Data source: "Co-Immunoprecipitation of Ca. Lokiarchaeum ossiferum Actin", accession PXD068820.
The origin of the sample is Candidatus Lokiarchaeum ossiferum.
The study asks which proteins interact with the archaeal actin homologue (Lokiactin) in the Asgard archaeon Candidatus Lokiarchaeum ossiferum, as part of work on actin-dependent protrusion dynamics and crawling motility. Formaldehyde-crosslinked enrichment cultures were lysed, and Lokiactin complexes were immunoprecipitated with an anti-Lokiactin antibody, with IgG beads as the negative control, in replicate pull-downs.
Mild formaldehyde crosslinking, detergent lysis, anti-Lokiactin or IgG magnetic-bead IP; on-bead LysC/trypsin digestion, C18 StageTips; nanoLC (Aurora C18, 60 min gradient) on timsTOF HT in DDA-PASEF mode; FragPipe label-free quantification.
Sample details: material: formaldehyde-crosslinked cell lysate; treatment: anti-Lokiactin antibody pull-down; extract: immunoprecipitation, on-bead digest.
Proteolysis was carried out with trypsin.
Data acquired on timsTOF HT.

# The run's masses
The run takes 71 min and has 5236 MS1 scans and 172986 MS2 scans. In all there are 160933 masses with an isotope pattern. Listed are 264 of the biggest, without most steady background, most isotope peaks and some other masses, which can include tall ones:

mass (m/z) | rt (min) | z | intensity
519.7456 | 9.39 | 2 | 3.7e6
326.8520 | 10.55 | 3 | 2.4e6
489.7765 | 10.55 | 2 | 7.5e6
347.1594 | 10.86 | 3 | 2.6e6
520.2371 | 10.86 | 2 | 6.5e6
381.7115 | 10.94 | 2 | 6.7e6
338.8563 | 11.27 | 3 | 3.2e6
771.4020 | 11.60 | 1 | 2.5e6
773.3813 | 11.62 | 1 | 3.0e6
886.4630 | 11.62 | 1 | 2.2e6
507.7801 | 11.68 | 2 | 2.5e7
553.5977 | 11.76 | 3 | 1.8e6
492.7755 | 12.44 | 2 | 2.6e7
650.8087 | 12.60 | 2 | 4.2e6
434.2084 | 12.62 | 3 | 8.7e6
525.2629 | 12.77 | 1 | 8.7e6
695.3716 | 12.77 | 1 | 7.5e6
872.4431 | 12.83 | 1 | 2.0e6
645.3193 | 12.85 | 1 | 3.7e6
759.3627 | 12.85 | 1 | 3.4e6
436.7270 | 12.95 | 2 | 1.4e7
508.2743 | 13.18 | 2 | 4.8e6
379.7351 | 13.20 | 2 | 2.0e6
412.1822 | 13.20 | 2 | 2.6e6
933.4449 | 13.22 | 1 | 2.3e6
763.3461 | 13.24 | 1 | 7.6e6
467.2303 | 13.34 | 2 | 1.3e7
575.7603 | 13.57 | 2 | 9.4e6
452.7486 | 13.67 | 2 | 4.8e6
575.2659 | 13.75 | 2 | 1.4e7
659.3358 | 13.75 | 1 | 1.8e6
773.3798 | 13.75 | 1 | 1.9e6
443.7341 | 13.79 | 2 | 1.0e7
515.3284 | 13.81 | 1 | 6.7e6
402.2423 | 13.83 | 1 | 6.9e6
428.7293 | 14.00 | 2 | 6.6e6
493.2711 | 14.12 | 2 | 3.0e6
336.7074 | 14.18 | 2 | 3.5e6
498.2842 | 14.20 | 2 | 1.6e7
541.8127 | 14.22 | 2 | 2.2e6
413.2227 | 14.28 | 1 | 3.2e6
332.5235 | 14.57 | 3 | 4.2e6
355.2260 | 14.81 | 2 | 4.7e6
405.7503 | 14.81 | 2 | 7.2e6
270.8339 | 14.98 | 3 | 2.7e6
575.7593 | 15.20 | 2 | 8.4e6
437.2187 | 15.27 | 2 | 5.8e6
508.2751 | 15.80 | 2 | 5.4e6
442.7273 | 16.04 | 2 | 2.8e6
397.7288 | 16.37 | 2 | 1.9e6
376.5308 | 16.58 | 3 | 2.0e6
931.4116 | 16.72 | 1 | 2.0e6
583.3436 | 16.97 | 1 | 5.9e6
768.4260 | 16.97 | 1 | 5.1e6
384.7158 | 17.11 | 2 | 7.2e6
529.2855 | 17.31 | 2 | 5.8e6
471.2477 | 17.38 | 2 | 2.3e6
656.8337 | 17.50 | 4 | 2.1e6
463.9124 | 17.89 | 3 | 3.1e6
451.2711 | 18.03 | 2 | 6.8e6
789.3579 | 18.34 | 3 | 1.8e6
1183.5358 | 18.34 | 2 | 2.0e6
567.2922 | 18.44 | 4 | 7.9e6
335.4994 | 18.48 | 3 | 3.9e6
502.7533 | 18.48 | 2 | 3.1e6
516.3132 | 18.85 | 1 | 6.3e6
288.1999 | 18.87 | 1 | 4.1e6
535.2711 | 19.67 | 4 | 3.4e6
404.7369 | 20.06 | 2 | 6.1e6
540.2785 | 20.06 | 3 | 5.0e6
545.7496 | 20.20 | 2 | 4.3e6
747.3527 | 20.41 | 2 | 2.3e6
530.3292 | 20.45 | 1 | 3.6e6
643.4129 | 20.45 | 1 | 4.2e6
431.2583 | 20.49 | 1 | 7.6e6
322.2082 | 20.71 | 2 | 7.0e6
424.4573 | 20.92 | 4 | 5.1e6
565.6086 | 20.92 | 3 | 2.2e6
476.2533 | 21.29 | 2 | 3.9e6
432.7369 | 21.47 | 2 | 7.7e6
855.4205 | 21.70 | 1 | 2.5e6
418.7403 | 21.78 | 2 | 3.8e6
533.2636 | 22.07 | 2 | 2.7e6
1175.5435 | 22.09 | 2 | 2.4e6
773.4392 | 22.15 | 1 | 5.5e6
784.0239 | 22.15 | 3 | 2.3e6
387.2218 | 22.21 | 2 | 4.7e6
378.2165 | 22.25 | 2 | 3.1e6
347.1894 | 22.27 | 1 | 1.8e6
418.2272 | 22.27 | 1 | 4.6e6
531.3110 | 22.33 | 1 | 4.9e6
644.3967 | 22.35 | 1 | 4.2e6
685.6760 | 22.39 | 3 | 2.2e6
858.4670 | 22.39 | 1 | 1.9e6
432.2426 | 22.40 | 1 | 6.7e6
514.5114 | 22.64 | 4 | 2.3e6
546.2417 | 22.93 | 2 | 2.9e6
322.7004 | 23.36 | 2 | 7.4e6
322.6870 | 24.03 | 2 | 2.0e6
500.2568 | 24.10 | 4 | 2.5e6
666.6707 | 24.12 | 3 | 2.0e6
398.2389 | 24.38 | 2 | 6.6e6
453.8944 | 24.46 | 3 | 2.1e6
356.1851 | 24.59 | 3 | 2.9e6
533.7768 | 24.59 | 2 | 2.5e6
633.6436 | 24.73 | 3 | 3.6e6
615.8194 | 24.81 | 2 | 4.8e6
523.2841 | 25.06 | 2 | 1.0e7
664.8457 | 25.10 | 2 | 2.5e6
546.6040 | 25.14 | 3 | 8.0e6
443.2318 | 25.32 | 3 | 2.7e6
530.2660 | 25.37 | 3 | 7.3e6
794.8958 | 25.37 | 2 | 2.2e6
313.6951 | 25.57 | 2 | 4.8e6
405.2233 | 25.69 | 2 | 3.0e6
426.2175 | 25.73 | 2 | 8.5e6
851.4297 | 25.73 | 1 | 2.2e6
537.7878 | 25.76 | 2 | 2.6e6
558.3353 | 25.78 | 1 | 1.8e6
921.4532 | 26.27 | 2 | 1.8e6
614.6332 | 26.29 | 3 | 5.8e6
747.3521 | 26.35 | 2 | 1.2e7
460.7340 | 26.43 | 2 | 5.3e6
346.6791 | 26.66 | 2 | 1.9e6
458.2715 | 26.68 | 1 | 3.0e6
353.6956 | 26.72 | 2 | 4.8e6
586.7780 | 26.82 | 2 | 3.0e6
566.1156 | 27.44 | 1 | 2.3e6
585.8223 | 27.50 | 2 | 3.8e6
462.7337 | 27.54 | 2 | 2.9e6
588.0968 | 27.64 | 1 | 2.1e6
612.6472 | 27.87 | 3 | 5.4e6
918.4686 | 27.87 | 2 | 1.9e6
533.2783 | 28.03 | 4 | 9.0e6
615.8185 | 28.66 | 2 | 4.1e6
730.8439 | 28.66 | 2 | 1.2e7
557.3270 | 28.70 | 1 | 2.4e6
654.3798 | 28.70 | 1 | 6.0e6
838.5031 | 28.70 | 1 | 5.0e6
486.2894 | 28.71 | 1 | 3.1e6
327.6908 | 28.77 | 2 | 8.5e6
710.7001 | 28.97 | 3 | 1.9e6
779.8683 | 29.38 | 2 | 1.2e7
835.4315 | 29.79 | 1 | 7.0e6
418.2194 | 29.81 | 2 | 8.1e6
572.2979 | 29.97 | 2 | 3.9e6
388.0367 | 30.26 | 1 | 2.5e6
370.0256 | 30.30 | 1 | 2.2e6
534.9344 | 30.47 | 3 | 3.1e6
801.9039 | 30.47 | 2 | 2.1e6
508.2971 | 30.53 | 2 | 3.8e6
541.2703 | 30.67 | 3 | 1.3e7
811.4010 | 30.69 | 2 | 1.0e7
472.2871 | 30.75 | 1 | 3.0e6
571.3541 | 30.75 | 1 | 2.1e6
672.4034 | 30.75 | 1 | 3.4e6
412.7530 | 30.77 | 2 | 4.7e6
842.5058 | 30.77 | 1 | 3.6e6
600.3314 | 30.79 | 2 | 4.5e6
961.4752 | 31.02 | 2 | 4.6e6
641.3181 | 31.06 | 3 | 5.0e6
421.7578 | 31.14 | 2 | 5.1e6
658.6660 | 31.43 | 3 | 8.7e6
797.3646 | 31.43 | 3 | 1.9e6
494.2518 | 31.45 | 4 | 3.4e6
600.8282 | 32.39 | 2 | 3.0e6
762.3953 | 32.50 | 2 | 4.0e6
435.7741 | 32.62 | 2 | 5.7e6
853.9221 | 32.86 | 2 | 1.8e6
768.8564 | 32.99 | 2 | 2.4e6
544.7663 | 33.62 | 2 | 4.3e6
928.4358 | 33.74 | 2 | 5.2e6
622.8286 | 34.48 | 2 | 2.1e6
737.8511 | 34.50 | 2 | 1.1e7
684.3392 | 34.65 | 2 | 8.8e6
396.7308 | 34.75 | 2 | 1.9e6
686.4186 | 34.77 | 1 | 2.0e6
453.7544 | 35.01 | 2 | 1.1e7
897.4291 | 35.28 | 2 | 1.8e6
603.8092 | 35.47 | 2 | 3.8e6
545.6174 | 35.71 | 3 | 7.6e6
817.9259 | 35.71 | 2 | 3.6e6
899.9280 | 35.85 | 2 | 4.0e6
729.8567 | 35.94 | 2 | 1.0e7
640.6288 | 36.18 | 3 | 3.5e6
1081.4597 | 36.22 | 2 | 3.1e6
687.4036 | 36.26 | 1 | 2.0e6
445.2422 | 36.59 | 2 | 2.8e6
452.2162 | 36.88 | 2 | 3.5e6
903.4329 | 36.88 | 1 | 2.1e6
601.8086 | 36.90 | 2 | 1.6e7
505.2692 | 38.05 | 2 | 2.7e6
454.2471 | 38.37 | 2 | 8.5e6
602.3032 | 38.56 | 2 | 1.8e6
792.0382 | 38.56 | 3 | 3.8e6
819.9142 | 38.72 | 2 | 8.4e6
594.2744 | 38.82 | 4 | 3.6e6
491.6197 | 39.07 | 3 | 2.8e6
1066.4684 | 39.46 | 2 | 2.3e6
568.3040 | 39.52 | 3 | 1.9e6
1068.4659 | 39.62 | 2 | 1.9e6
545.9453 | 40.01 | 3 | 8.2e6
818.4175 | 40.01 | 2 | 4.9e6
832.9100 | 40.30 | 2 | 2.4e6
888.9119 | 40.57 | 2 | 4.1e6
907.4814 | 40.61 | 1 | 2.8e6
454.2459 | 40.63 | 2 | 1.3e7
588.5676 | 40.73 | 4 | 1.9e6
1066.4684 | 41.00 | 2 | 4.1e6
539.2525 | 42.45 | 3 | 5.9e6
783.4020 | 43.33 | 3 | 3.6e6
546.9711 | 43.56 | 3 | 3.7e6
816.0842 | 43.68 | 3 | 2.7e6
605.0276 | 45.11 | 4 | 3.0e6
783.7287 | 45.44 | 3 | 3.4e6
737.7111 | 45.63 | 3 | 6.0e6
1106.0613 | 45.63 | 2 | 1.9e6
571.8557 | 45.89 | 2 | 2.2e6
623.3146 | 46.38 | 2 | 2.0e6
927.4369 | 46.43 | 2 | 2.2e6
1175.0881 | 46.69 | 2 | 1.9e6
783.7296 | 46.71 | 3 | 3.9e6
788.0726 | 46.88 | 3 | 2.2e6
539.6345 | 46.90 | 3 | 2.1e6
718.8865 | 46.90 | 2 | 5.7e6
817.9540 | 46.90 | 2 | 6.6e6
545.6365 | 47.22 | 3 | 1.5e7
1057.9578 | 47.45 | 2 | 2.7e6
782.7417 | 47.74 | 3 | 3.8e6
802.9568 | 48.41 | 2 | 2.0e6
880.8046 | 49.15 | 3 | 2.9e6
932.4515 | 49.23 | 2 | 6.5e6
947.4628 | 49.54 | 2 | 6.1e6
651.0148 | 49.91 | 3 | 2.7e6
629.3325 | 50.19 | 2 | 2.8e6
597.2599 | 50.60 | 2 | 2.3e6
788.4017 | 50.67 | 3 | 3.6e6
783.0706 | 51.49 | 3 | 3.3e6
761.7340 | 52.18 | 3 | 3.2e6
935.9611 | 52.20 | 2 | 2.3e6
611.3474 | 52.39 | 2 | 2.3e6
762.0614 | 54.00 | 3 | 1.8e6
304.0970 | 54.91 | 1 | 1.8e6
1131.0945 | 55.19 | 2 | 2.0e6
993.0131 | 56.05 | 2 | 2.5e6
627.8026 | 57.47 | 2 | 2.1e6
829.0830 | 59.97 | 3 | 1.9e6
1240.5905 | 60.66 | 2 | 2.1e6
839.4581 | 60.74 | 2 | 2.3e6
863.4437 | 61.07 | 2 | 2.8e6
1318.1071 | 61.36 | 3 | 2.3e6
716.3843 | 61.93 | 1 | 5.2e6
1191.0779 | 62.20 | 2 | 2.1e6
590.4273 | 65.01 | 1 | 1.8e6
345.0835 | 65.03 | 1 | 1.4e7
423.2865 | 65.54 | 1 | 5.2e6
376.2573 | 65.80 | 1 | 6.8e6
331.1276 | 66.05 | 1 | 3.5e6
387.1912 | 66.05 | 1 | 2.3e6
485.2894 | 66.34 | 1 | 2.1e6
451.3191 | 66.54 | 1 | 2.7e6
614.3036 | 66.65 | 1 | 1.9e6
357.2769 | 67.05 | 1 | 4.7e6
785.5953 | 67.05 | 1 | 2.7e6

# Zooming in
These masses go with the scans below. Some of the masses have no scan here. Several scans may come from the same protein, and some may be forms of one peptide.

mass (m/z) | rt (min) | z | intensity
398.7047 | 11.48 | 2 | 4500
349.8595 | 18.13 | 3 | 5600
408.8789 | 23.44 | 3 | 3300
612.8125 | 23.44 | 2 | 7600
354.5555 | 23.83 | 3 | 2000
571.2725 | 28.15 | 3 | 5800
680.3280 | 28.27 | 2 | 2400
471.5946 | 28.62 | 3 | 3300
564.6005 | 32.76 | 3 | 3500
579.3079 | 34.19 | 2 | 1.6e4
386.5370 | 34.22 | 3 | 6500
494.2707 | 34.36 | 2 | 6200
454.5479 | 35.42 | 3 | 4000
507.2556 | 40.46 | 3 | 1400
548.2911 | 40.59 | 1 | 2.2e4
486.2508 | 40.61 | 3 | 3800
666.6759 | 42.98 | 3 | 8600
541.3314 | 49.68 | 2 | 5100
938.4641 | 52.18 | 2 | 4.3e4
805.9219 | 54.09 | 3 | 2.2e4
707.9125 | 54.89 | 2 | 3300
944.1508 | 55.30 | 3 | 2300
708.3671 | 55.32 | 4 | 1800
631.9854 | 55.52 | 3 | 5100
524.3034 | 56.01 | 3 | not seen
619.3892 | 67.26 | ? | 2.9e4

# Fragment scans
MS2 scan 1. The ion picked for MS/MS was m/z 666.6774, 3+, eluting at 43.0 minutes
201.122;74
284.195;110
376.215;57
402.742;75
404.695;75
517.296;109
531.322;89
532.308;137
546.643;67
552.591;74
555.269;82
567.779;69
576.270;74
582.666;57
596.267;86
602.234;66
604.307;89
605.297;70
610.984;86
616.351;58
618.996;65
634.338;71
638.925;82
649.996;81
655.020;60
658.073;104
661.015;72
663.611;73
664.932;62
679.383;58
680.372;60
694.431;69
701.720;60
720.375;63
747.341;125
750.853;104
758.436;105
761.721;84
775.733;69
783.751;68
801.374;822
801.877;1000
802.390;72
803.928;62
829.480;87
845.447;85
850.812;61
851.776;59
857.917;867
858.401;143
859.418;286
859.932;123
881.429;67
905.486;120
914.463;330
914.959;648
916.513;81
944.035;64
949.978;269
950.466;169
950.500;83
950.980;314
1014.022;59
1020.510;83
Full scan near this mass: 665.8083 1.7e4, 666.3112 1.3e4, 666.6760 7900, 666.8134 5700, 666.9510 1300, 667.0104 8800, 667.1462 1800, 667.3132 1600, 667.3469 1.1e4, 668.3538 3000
Fragment ions: [(532.31, "y6"), (679.38, "y7 +F"), (905.49, "y9 +PE"), (1020.51, "y10 +D"), (750.85, "y14^2+"), (801.37, "y15^2+ +T"), (857.92, "y16^2+ +I"), (914.46, "y17^2+ +I"), (949.98, "y18^2+ +A"), (284.20, "b3 +VAI"), (801.88, "y15^2+ isotope"), (914.96, "y17^2+ isotope")]
Interpretation: VAIITDEHVDPEFGTGAVK
Est. probability: 99%
From: Valine--tRNA ligase (NEF87_001829, A0ABY6HSJ9)

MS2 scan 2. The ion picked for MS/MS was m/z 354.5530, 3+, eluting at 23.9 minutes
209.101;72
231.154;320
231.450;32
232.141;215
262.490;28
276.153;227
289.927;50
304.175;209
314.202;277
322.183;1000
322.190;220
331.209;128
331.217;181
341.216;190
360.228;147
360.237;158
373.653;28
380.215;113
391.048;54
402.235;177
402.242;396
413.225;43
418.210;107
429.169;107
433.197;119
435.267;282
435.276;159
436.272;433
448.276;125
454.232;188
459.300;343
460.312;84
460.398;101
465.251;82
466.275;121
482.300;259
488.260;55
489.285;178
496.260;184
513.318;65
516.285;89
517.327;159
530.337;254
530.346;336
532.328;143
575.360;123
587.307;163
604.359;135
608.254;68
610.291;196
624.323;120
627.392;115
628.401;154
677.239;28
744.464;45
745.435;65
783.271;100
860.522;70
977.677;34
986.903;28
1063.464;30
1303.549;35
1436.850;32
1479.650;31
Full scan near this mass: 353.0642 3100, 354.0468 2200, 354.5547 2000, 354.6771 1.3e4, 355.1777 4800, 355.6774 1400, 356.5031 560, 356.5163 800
Fragment ions: [(360.24, "y3 +GRK"), (459.30, "y4 +V"), (530.34, "y5 +A"), (627.39, "y6 +P"), (314.20, "y6^2+"), (209.10, "b2 +HA"), (322.19, "b3 +I"), (435.27, "b4 +L"), (532.33, "b5 +P"), (513.32, "y5-17"), (304.18, "b3-18")]
Interpretation: HAILPAVGRK
Est. probability: 90%
From: Valine--tRNA ligase (NEF87_001829, A0ABY6HSJ9)

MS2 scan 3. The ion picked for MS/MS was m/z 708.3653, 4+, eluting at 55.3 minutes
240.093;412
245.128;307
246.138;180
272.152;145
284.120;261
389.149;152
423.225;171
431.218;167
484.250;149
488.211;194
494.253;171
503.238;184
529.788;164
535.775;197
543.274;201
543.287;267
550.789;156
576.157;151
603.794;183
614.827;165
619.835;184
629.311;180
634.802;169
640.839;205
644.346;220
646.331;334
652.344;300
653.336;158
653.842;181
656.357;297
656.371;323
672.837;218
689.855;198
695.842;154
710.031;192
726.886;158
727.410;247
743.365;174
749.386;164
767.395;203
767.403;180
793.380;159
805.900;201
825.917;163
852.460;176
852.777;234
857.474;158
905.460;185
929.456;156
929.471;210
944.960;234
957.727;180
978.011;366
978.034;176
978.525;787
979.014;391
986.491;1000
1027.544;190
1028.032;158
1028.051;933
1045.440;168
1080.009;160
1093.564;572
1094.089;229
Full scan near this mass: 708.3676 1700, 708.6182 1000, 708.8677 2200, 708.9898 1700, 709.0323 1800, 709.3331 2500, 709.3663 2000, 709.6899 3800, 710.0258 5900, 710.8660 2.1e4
Fragment ions: [(543.29, "y5"), (272.15, "y5^2+"), (656.37, "y6 +I"), (727.41, "y7 +A"), (929.47, "y9 +DS"), (986.49, "y10 +G"), (978.01, "y19^2+"), (652.34, "y19^3+"), (1027.54, "y20^2+ +V"), (929.46, "b9-18"), (484.25, "int(RPET)")]
Interpretation: GAEQFIMVATSRPETLLGDSAIATHSK
Est. probability: 90%
From: Valine--tRNA ligase (NEF87_001829, A0ABY6HSJ9)

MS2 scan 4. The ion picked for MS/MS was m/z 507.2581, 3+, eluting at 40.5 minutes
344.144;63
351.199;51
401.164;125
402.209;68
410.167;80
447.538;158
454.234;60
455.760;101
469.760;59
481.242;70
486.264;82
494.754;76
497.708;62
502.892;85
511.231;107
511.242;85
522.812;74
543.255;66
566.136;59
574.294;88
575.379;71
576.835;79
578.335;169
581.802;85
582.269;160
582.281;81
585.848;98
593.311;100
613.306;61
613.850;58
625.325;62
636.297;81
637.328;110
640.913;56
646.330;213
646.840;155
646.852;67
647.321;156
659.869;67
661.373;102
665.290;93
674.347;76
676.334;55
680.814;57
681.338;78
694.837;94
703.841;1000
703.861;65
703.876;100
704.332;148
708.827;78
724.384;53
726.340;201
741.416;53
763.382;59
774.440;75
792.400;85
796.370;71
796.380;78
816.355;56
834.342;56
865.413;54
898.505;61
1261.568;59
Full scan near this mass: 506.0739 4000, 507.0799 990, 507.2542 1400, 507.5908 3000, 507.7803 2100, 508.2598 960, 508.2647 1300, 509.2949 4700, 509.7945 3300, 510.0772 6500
Fragment ions: [(351.20, "y3 +GFK"), (511.23, "y4 +C(+57.02)"), (582.27, "y5 +A"), (681.34, "y6 +V"), (796.37, "y7 +D"), (581.80, "y10^2+ +RPL"), (646.33, "y11^2+ +E"), (703.84, "y12^2+ +D"), (469.76, "b8^2+"), (494.75, "y9-18^2+"), (637.33, "y11-18^2+"), (694.84, "y12-18^2+"), (593.31, "b5-18")]
Interpretation: LDERPLDVAC(+57.02)GFK
Est. probability: 99%
From: V-type proton ATPase subunit E (NEF87_004139, A0ABY6HZ61)

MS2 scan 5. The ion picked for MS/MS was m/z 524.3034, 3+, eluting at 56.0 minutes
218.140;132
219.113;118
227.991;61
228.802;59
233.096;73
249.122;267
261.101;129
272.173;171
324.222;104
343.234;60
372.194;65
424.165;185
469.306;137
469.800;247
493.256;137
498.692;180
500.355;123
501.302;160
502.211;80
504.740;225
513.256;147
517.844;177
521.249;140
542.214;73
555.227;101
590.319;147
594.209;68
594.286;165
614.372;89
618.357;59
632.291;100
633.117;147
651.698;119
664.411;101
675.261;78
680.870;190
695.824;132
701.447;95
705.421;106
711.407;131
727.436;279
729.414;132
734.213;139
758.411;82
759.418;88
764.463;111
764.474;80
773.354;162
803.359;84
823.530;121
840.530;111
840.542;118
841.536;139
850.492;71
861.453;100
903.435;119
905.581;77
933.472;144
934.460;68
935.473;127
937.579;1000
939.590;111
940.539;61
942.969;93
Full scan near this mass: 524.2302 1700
Fragment ions: [(343.23, "y3 +PVK"), (614.37, "y5 +DR"), (727.44, "y6 +I"), (840.53, "y7 +L"), (937.58, "y8 +P"), (729.41, "y12^2+"), (521.25, "b4")]
Interpretation: IMEFLPLIDRPVK
Est. probability: 99%
From: V-type proton ATPase subunit E (NEF87_004139, A0ABY6HZ61)

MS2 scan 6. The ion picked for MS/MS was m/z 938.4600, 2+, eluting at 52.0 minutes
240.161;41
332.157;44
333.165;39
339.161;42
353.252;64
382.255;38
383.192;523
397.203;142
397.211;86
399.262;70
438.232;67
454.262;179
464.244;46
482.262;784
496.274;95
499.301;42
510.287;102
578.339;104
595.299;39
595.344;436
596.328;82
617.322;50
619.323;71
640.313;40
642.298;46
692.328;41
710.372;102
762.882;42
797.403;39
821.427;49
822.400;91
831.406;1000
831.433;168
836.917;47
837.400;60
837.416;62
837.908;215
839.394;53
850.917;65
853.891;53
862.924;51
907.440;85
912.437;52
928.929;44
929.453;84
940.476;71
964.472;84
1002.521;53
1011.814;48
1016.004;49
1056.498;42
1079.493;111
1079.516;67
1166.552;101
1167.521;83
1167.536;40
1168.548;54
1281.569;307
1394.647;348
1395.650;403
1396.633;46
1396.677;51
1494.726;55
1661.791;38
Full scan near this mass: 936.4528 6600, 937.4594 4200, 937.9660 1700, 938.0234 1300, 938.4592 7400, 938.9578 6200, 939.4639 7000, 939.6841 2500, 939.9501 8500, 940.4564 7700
Fragment ions: none
Interpretation: none found

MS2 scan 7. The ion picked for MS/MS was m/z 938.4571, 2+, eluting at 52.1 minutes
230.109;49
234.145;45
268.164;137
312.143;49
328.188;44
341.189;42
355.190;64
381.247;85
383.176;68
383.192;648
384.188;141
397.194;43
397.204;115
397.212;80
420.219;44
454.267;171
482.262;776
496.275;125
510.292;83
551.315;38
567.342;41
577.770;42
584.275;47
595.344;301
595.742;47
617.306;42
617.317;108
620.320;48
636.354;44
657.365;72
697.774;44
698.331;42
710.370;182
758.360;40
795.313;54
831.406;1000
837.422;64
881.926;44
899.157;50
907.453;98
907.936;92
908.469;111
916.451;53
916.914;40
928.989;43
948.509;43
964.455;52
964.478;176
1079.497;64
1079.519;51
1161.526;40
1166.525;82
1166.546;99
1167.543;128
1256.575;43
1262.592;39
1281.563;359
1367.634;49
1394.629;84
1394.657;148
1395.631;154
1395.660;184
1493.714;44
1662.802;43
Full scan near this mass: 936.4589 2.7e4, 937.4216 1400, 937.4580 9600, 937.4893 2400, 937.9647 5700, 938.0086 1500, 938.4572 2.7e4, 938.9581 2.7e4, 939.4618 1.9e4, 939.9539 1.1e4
Fragment ions: none
Interpretation: no peptide assigned

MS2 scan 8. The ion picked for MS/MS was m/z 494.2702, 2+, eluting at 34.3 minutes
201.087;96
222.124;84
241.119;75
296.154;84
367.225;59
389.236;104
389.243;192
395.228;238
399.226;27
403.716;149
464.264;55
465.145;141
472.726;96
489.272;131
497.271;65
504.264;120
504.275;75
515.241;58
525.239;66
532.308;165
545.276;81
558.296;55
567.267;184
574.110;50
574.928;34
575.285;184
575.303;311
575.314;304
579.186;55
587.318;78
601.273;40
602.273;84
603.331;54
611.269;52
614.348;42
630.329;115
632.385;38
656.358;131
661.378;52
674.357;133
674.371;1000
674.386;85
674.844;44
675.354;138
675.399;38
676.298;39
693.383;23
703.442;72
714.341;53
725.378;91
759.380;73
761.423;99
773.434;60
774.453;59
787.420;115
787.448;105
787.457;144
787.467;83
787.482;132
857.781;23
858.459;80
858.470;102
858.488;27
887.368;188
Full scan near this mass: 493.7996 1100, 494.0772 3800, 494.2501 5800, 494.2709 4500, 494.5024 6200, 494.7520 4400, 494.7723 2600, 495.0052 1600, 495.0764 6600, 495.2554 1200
Fragment ions: [(389.24, "y3 +LEK"), (504.26, "y4 +D"), (575.30, "y5 +A"), (674.37, "y6 +V"), (787.46, "y7 +I"), (858.49, "y8 +A"), (201.09, "b2 +EA"), (656.36, "y6-18"), (395.23, "b4-18"), (399.23, "int(IVAD)")]
Interpretation: EAIVADLEK
Est. probability: 99%
From: Valine--tRNA ligase (NEF87_001829, A0ABY6HSJ9)

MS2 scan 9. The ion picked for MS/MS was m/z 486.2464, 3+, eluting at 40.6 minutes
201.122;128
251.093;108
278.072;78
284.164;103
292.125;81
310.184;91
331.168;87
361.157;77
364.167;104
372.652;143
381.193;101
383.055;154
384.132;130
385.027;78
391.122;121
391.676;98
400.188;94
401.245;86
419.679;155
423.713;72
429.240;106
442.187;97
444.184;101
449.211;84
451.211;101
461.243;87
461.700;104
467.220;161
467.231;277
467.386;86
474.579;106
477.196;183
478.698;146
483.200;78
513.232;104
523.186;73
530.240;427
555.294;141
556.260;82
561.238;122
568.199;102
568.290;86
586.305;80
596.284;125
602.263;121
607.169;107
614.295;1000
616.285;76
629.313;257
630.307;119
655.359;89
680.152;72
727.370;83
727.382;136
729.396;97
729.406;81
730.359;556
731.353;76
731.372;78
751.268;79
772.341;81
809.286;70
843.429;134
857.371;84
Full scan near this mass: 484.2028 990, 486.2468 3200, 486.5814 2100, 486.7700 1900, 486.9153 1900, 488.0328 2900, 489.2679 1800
Fragment ions: [(530.24, "y4"), (629.31, "y5 +V"), (730.36, "y6 +T"), (843.43, "y7 +I"), (467.22, "b4"), (614.30, "b5 +F"), (727.38, "b6 +I"), (381.19, "y3-18"), (449.21, "b4-18"), (596.28, "b5-18"), (310.18, "a3"), (384.13, "int(MDH)"), (483.20, "int(VMDH)")]
Interpretation: HSLEFITVMDHK
Est. probability: 90%
From: Valine--tRNA ligase (NEF87_001829, A0ABY6HSJ9)

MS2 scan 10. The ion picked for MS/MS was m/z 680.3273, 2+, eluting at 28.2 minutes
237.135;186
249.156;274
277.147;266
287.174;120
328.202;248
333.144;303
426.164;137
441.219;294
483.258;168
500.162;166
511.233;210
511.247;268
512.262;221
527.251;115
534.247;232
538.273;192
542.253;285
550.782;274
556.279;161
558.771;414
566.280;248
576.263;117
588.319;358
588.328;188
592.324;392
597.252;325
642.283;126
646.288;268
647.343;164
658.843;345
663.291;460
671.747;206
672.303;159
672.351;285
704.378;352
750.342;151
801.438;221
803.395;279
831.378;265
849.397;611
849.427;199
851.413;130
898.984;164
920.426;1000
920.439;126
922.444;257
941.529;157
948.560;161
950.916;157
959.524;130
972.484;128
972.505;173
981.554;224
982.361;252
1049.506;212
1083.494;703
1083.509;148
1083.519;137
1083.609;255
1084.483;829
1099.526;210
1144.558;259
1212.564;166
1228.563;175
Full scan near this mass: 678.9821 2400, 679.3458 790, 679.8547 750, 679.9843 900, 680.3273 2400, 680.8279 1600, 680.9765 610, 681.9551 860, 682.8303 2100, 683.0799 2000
Fragment ions: [(576.26, "y5"), (663.29, "y6 +S"), (849.40, "y8 +SV"), (920.43, "y9 +A"), (1083.49, "y10 +Y"), (542.25, "y10^2+"), (511.25, "b4"), (831.38, "y8-18"), (1228.56, "y11-18"), (249.16, "a2"), (483.26, "a4")]
Interpretation: LYYASVSEENGK
Est. probability: 90%
From: Phosphoribosylamine--glycine ligase (purD, A0ABY6HXU8)

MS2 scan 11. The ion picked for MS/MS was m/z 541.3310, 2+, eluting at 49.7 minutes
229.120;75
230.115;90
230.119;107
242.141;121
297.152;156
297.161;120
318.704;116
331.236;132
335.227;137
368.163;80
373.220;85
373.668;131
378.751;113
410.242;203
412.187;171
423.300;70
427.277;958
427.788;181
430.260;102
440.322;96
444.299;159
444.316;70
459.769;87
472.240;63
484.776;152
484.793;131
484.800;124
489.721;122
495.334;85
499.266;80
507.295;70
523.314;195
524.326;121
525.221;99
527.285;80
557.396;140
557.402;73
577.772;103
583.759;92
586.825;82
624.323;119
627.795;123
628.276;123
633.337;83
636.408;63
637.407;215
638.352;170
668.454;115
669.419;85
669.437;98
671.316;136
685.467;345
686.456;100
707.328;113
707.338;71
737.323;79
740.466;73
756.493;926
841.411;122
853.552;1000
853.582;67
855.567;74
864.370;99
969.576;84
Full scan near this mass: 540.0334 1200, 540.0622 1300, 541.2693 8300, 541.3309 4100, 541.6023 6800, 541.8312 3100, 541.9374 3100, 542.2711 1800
Fragment ions: [(331.24, "y3 +IAK"), (444.32, "y4 +L"), (557.40, "y5 +L"), (685.47, "y6 +Q"), (756.49, "y7 +A"), (378.75, "y7^2+"), (853.55, "y8 +P"), (427.28, "y8^2+"), (484.79, "y9^2+ +D"), (229.12, "b2 +ID"), (638.35, "b6"), (410.24, "int(PAQL)"), (412.19, "int(DPAQ)"), (636.41, "int(PAQLLI)")]
Interpretation: IDPAQLLIAK
Est. probability: 99%
From: Valine--tRNA ligase (NEF87_001829, A0ABY6HSJ9)

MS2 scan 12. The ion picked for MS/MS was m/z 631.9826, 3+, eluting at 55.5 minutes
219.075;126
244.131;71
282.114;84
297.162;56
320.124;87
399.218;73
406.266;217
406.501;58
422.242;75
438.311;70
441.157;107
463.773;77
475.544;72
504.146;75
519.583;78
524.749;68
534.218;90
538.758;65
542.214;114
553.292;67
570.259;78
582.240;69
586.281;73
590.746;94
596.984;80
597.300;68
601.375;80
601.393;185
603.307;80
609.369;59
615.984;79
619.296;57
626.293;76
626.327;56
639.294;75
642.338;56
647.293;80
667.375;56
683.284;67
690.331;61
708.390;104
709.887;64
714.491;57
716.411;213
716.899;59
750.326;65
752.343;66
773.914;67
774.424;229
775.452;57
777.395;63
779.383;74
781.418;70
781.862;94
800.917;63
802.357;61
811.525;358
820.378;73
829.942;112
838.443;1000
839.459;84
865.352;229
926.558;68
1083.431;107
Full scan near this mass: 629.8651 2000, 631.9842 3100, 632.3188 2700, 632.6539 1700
Fragment ions: [(601.39, "y5"), (811.53, "y7 +PL"), (406.27, "y7^2+"), (926.56, "y8 +D"), (463.77, "y8^2+"), (609.37, "y10^2+ +KY"), (716.41, "y12^2+ +VD"), (773.91, "y13^2+ +D"), (838.44, "y14^2+ +E"), (219.08, "b2 +SM"), (1083.43, "b9"), (542.21, "b9^2+"), (590.75, "b10^2+ +P"), (647.29, "b11^2+ +L"), (244.13, "y2-18"), (829.94, "y14-17^2+"), (582.24, "b10-17^2+"), (320.12, "a3")]
Interpretation: SMEDVDKYDPLLIIDK
Est. probability: 99%
From: Valine--tRNA ligase (NEF87_001829, A0ABY6HSJ9)

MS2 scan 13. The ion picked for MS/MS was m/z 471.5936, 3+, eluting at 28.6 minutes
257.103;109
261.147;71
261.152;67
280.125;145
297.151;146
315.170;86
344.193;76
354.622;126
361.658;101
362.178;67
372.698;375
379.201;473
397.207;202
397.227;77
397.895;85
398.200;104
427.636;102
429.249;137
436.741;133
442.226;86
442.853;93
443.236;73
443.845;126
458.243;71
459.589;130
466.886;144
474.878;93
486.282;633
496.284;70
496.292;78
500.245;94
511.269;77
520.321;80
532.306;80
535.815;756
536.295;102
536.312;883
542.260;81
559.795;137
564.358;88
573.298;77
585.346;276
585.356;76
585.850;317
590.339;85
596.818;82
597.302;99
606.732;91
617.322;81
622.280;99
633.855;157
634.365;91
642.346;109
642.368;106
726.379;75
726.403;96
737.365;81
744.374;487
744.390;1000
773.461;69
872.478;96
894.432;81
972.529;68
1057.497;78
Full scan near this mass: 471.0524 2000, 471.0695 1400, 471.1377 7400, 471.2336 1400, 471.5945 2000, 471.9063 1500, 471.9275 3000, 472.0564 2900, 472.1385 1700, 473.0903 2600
Fragment ions: [(261.15, "y3 +GGK"), (532.31, "y6 +GLT"), (744.39, "y8 +PD"), (372.70, "y8^2+"), (872.48, "y9 +K"), (436.74, "y9^2+"), (486.28, "y10^2+ +V"), (535.82, "y11^2+ +V"), (585.35, "y12^2+ +V"), (642.37, "y13^2+ +N"), (442.23, "b4"), (344.19, "y4-18"), (726.38, "y8-18"), (633.86, "y13-17^2+"), (596.82, "b12-17^2+"), (315.17, "a3"), (398.20, "int(KPDG)"), (536.31, "y11^2+ isotope"), (585.85, "y12^2+ isotope")]
Interpretation: ENVVVKPDGLTGGK
Est. probability: 99%
From: Phosphoribosylamine--glycine ligase (purD, A0ABY6HXU8)

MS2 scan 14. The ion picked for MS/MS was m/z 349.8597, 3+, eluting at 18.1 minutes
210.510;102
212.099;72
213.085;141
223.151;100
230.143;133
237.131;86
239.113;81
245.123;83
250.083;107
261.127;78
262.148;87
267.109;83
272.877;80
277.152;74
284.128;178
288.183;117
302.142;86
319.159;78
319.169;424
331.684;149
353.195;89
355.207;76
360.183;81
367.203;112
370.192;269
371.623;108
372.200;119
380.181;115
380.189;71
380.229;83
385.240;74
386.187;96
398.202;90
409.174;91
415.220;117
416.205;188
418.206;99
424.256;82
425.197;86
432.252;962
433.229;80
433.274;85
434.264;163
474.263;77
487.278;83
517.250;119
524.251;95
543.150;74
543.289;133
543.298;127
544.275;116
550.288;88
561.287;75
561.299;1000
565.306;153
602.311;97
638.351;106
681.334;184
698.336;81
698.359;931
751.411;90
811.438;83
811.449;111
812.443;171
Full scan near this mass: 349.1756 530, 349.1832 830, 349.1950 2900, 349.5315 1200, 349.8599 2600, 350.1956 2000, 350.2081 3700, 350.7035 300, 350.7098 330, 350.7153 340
Fragment ions: [(262.15, "y2 +SR"), (319.17, "y3 +G"), (432.25, "y4 +I"), (561.30, "y5 +E"), (698.36, "y6 +H"), (811.44, "y7 +L"), (237.13, "b2 +VH"), (487.28, "b4 +LH"), (245.12, "y2-17"), (302.14, "y3-17"), (415.22, "y4-17"), (543.29, "y5-18"), (544.28, "y5-17"), (681.33, "y6-17"), (239.11, "int(HE-28)"), (267.11, "int(HE)"), (380.19, "int(LHE)"), (517.25, "int(HLHE)")]
Interpretation: VHLHEIGSR
Est. probability: 99%
From: Pyridinium-3,5-bisthiocarboxylic acid mononucleotide nickel insertion protein (NEF87_003659, A0ABY6HXU3)

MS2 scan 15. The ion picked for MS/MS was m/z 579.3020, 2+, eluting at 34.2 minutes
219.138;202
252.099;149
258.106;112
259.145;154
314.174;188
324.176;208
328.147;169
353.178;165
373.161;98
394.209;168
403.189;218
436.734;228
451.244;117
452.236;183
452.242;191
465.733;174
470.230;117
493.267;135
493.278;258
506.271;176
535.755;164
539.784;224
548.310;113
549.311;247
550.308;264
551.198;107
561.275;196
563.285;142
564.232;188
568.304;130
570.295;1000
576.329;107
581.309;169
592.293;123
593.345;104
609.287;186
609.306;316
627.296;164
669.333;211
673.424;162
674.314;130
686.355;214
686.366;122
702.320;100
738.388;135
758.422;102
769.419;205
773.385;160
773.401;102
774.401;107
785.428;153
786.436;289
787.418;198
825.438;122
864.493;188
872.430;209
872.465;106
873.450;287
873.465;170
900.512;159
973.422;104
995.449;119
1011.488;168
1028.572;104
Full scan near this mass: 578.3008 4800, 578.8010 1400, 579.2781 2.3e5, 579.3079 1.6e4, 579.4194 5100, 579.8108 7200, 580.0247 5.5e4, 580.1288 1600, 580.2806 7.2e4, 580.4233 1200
Fragment ions: [(452.24, "y4"), (549.31, "y5 +P"), (686.37, "y6 +H"), (785.43, "y7 +V"), (872.47, "y8 +S"), (436.73, "y8^2+"), (493.28, "y9^2+ +L"), (609.31, "b6"), (1011.49, "b10"), (669.33, "y6-17"), (581.31, "a6"), (570.30, "parent-18^2+")]
Interpretation: DGLSVHPFSAK
Est. probability: 99%
From: Pyridinium-3,5-bisthiocarboxylic acid mononucleotide nickel insertion protein (NEF87_003659, A0ABY6HXU3)

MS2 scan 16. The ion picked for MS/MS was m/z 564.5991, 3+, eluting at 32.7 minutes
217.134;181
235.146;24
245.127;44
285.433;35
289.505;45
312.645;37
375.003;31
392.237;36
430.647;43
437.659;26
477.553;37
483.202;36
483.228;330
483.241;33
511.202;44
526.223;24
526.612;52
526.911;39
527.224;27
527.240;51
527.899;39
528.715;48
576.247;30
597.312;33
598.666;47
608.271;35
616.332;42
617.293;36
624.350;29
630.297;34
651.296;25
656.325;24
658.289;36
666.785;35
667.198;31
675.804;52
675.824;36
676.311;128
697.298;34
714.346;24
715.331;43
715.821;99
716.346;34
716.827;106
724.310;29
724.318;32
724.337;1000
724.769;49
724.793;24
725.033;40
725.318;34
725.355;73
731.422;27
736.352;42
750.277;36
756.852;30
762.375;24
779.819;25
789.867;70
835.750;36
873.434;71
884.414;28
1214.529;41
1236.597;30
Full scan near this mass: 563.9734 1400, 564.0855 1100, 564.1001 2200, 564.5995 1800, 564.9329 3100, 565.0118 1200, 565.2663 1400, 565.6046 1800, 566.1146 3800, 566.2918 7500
Fragment ions: [(675.80, "y11^2+"), (724.34, "y12^2+ +P"), (483.23, "y12^3+"), (789.87, "y13^2+ +M"), (245.13, "b2 +IM"), (715.33, "y12-18^2+"), (715.82, "y12-17^2+"), (526.22, "b5-17"), (217.13, "a2")]
Interpretation: IMPNSNYHC(+57.02)DLISK
Est. probability: 60%
From: Pyridinium-3,5-bisthiocarboxylic acid mononucleotide nickel insertion protein (NEF87_003659, A0ABY6HXU3), if the peptide is right

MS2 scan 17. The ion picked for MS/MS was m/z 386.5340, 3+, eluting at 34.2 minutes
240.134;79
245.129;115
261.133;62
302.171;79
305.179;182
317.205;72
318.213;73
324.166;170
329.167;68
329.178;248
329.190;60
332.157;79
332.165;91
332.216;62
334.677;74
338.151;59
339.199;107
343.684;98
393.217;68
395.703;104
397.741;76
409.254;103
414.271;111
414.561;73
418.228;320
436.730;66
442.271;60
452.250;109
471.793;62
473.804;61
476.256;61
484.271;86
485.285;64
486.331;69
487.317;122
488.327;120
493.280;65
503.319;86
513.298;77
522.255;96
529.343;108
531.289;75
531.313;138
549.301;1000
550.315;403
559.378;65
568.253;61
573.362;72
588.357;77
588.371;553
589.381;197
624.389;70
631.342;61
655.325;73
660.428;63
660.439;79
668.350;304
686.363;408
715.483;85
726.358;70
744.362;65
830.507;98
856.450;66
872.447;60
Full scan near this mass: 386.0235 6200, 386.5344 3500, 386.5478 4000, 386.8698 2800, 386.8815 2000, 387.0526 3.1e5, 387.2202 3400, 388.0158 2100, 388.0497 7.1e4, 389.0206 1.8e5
The same neutral mass as scan 15, at another charge and at about the same time. The peaks in common include scan 15's y4, y5, y6, y8, y8^2+ and y9^2+.
Fragment ions: [(305.18, "y3 +SAK"), (452.25, "y4 +F"), (549.30, "y5 +P"), (686.36, "y6 +H"), (343.68, "y6^2+"), (393.22, "y7^2+ +V"), (872.45, "y8 +S"), (436.73, "y8^2+"), (493.28, "y9^2+ +L"), (531.29, "y5-18"), (668.35, "y6-18"), (334.68, "y6-18^2+"), (484.27, "y9-18^2+"), (324.17, "int(SVH)"), (332.16, "int(PFS)")]
Interpretation: DGLSVHPFSAK
Est. probability: 99%
From: Pyridinium-3,5-bisthiocarboxylic acid mononucleotide nickel insertion protein (NEF87_003659, A0ABY6HXU3)

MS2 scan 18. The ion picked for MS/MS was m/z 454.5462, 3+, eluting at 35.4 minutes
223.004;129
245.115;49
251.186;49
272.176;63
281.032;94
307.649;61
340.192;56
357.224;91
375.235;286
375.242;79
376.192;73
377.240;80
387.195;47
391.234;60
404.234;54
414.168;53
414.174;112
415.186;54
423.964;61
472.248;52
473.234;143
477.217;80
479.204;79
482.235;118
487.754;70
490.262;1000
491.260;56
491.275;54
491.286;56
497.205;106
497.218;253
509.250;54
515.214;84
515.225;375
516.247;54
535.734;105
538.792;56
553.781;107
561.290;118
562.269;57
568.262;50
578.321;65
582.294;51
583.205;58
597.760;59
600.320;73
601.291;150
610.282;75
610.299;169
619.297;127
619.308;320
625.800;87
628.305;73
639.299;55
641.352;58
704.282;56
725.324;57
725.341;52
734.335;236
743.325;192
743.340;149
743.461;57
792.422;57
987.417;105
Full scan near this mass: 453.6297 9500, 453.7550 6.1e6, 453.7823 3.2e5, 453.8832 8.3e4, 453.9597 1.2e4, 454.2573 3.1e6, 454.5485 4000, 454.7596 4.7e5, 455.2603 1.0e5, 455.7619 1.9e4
Fragment ions: [(375.24, "y3 +LSR"), (490.26, "y4 +D"), (619.31, "y5 +E"), (734.34, "y6 +D"), (414.17, "b3 +EHF"), (515.23, "b4 +T"), (628.31, "b5 +L"), (743.34, "b6 +D"), (987.42, "b8 +ED"), (357.22, "y3-18"), (472.25, "y4-18"), (473.23, "y4-17"), (601.29, "y5-18"), (497.22, "b4-18"), (610.30, "b5-18"), (725.32, "b6-18")]
Interpretation: EHFTLDEDLSR
Est. probability: 99%
From: Valine--tRNA ligase (NEF87_001829, A0ABY6HSJ9)

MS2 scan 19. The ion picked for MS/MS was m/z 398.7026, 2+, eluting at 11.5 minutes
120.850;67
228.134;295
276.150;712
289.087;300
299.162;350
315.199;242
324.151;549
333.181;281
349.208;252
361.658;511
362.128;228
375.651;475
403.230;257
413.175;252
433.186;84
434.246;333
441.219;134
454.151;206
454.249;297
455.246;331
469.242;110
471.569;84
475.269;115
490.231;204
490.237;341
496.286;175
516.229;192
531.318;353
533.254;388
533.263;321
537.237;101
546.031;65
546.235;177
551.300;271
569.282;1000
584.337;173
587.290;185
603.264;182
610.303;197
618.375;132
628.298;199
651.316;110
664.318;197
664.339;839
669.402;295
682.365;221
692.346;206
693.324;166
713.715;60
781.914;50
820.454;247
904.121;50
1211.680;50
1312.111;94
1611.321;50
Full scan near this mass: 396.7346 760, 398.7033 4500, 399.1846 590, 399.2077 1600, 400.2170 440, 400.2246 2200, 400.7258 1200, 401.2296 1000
Fragment ions: [(454.25, "y4"), (569.28, "y5 +D"), (682.37, "y6 +L"), (228.13, "b2 +NL")]
Interpretation: NLDAAHR
Est. probability: 40%
From: Valine--tRNA ligase (NEF87_001829, A0ABY6HSJ9), if the peptide is right

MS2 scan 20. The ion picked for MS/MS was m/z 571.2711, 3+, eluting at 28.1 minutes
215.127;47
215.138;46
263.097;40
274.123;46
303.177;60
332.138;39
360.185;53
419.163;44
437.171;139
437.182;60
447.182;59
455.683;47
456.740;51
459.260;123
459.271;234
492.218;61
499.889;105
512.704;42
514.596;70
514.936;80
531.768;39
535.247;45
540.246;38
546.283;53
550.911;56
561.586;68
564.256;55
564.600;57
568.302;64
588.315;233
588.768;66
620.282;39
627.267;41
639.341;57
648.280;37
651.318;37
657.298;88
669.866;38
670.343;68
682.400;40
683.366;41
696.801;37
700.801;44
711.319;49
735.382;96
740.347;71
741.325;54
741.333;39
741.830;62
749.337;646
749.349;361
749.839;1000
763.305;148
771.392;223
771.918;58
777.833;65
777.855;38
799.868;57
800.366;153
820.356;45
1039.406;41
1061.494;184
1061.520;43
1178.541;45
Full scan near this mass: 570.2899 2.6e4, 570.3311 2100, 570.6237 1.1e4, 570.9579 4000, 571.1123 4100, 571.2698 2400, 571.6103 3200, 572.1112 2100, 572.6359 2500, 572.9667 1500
Fragment ions: [(303.18, "y2 +QR"), (459.27, "y4 +VG"), (588.32, "y5 +E"), (735.38, "y6 +F"), (1061.49, "y9 +PND"), (588.77, "y10^2+ +D"), (657.30, "y11^2+ +H"), (700.80, "y12^2+ +S"), (749.34, "y13^2+ +P"), (799.87, "y14^2+ +T"), (215.14, "b2 +IT"), (651.32, "b6"), (627.27, "b11^2+"), (648.28, "y11-18^2+"), (740.35, "y13-18^2+"), (696.80, "b13-17^2+"), (749.84, "y13^2+ isotope")]
Interpretation: ITPSHDPNDFEVGQR
Est. probability: 99%
From: Valine--tRNA ligase (NEF87_001829, A0ABY6HSJ9)

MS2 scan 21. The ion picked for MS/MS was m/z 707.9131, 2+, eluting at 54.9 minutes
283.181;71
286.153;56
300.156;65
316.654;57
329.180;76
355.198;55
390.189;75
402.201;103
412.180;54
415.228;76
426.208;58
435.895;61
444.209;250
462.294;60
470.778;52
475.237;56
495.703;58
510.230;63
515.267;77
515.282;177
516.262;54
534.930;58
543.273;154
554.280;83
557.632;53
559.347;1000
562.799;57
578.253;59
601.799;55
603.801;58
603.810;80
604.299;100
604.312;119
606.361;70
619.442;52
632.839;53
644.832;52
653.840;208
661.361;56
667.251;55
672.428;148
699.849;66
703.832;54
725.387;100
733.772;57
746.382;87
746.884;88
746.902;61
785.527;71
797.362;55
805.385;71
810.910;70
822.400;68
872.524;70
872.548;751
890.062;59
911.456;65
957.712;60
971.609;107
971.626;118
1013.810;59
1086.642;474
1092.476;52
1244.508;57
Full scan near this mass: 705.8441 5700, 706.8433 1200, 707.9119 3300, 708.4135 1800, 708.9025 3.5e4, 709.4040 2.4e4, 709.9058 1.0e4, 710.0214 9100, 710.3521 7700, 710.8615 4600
Fragment ions: [(462.29, "y4"), (559.35, "y5 +P"), (672.43, "y6 +I"), (872.55, "y8 +SI"), (971.61, "y9 +V"), (1086.64, "y10 +D"), (329.18, "b4"), (444.21, "b5 +D"), (543.27, "b6 +V"), (725.39, "b8-18"), (515.28, "a6"), (300.16, "int(ALD)")]
Interpretation: SGALDVSIIPTLTK
Est. probability: 99%
From: Pyridinium-3,5-bisthiocarboxylic acid mononucleotide nickel insertion protein (NEF87_003659, A0ABY6HXU3)

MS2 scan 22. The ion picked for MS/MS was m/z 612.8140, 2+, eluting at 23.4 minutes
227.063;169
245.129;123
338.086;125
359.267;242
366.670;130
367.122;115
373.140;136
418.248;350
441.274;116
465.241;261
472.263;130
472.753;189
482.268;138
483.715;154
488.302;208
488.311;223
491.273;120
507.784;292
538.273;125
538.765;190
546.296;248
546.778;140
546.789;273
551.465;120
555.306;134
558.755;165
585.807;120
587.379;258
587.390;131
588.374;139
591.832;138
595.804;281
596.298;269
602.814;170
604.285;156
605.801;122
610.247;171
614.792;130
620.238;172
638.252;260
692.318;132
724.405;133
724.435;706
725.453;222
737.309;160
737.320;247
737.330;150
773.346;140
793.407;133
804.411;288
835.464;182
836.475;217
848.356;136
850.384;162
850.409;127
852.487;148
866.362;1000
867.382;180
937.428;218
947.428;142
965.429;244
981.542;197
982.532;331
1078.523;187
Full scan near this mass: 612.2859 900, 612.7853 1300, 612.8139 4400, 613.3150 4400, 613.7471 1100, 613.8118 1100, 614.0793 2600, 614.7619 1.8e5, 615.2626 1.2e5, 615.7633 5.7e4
Fragment ions: [(359.27, "y3 +VLK"), (488.31, "y4 +E"), (587.38, "y5 +V"), (724.44, "y6 +H"), (852.49, "y7 +Q"), (981.54, "y8 +E"), (491.27, "y8^2+"), (555.31, "y9^2+ +Q"), (373.14, "b3 +DQE"), (638.25, "b5 +QH"), (737.32, "b6 +V"), (866.36, "b7 +E"), (965.43, "b8 +V"), (1078.52, "b9 +L"), (835.46, "y7-17"), (482.27, "y8-18^2+"), (546.30, "y9-18^2+"), (546.79, "y9-17^2+"), (227.06, "b2-17"), (620.24, "b5-18"), (848.36, "b7-18"), (947.43, "b8-18"), (441.27, "int(VEVL)")]
Interpretation: DQEQHVEVLK
Est. probability: 99%
From: Pyridinium-3,5-bisthiocarboxylic acid mononucleotide nickel insertion protein (NEF87_003659, A0ABY6HXU3)

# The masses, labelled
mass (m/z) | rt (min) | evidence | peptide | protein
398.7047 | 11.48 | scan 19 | NLDAAHR (only a guess) | Valine--tRNA ligase (A0ABY6HSJ9), if the peptide is right
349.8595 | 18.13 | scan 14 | VHLHEIGSR | Pyridinium-3,5-bisthiocarboxylic acid mononucleotide nickel insertion protein (A0ABY6HXU3)
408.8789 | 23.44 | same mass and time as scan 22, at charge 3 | DQEQHVEVLK | Pyridinium-3,5-bisthiocarboxylic acid mononucleotide nickel insertion protein (A0ABY6HXU3)
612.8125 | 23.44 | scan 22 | DQEQHVEVLK | Pyridinium-3,5-bisthiocarboxylic acid mononucleotide nickel insertion protein (A0ABY6HXU3)
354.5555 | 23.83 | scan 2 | HAILPAVGRK | Valine--tRNA ligase (A0ABY6HSJ9)
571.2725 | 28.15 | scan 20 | ITPSHDPNDFEVGQR | Valine--tRNA ligase (A0ABY6HSJ9)
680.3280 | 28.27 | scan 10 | LYYASVSEENGK | purD
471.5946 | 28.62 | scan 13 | ENVVVKPDGLTGGK | purD
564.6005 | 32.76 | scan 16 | IMPNSNYHC(+57.02)DLISK (uncertain) | Pyridinium-3,5-bisthiocarboxylic acid mononucleotide nickel insertion protein (A0ABY6HXU3), if the peptide is right
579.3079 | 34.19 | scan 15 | DGLSVHPFSAK | Pyridinium-3,5-bisthiocarboxylic acid mononucleotide nickel insertion protein (A0ABY6HXU3)
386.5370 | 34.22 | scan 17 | DGLSVHPFSAK | Pyridinium-3,5-bisthiocarboxylic acid mononucleotide nickel insertion protein (A0ABY6HXU3)
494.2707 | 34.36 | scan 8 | EAIVADLEK | Valine--tRNA ligase (A0ABY6HSJ9)
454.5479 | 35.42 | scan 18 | EHFTLDEDLSR | Valine--tRNA ligase (A0ABY6HSJ9)
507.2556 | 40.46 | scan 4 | LDERPLDVAC(+57.02)GFK | V-type proton ATPase subunit E (A0ABY6HZ61)
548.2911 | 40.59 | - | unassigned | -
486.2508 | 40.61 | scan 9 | HSLEFITVMDHK | Valine--tRNA ligase (A0ABY6HSJ9)
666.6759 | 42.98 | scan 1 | VAIITDEHVDPEFGTGAVK | Valine--tRNA ligase (A0ABY6HSJ9)
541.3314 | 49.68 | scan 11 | IDPAQLLIAK | Valine--tRNA ligase (A0ABY6HSJ9)
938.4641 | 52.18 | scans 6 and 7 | unassigned | -
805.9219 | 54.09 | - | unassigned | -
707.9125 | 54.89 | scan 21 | SGALDVSIIPTLTK | Pyridinium-3,5-bisthiocarboxylic acid mononucleotide nickel insertion protein (A0ABY6HXU3)
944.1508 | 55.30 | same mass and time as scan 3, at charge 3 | GAEQFIMVATSRPETLLGDSAIATHSK | Valine--tRNA ligase (A0ABY6HSJ9)
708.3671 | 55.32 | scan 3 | GAEQFIMVATSRPETLLGDSAIATHSK | Valine--tRNA ligase (A0ABY6HSJ9)
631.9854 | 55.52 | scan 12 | SMEDVDKYDPLLIIDK | Valine--tRNA ligase (A0ABY6HSJ9)
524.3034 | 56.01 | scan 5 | IMEFLPLIDRPVK | V-type proton ATPase subunit E (A0ABY6HZ61)
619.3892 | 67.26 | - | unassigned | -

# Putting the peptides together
- Scans 1, 2, 3, 8, 9, 11, 12, 18 and 20: 9 peptides of Valine--tRNA ligase (NEF87_001829, A0ABY6HSJ9). These scans cover residues 151-161, 235-261, 272-327, 348-356, 560-575 and 817-826 of its 917 residues. Scan 19 may belong here too.
- Scans 4 and 5: 2 peptides of V-type proton ATPase subunit E (NEF87_004139, A0ABY6HZ61). These scans cover residues 116-128 and 157-169 of its 228 residues.
- Scans 10 and 13: 2 peptides of Phosphoribosylamine--glycine ligase (purD, A0ABY6HXU8). These scans cover residues 143-156 and 368-379 of its 440 residues.
- Scans 14, 15, 17, 21 and 22: 4 peptides of Pyridinium-3,5-bisthiocarboxylic acid mononucleotide nickel insertion protein (NEF87_003659, A0ABY6HXU3). These scans cover residues 74-83, 127-137, 164-172 and 351-364 of its 470 residues. Scan 16 may belong here too.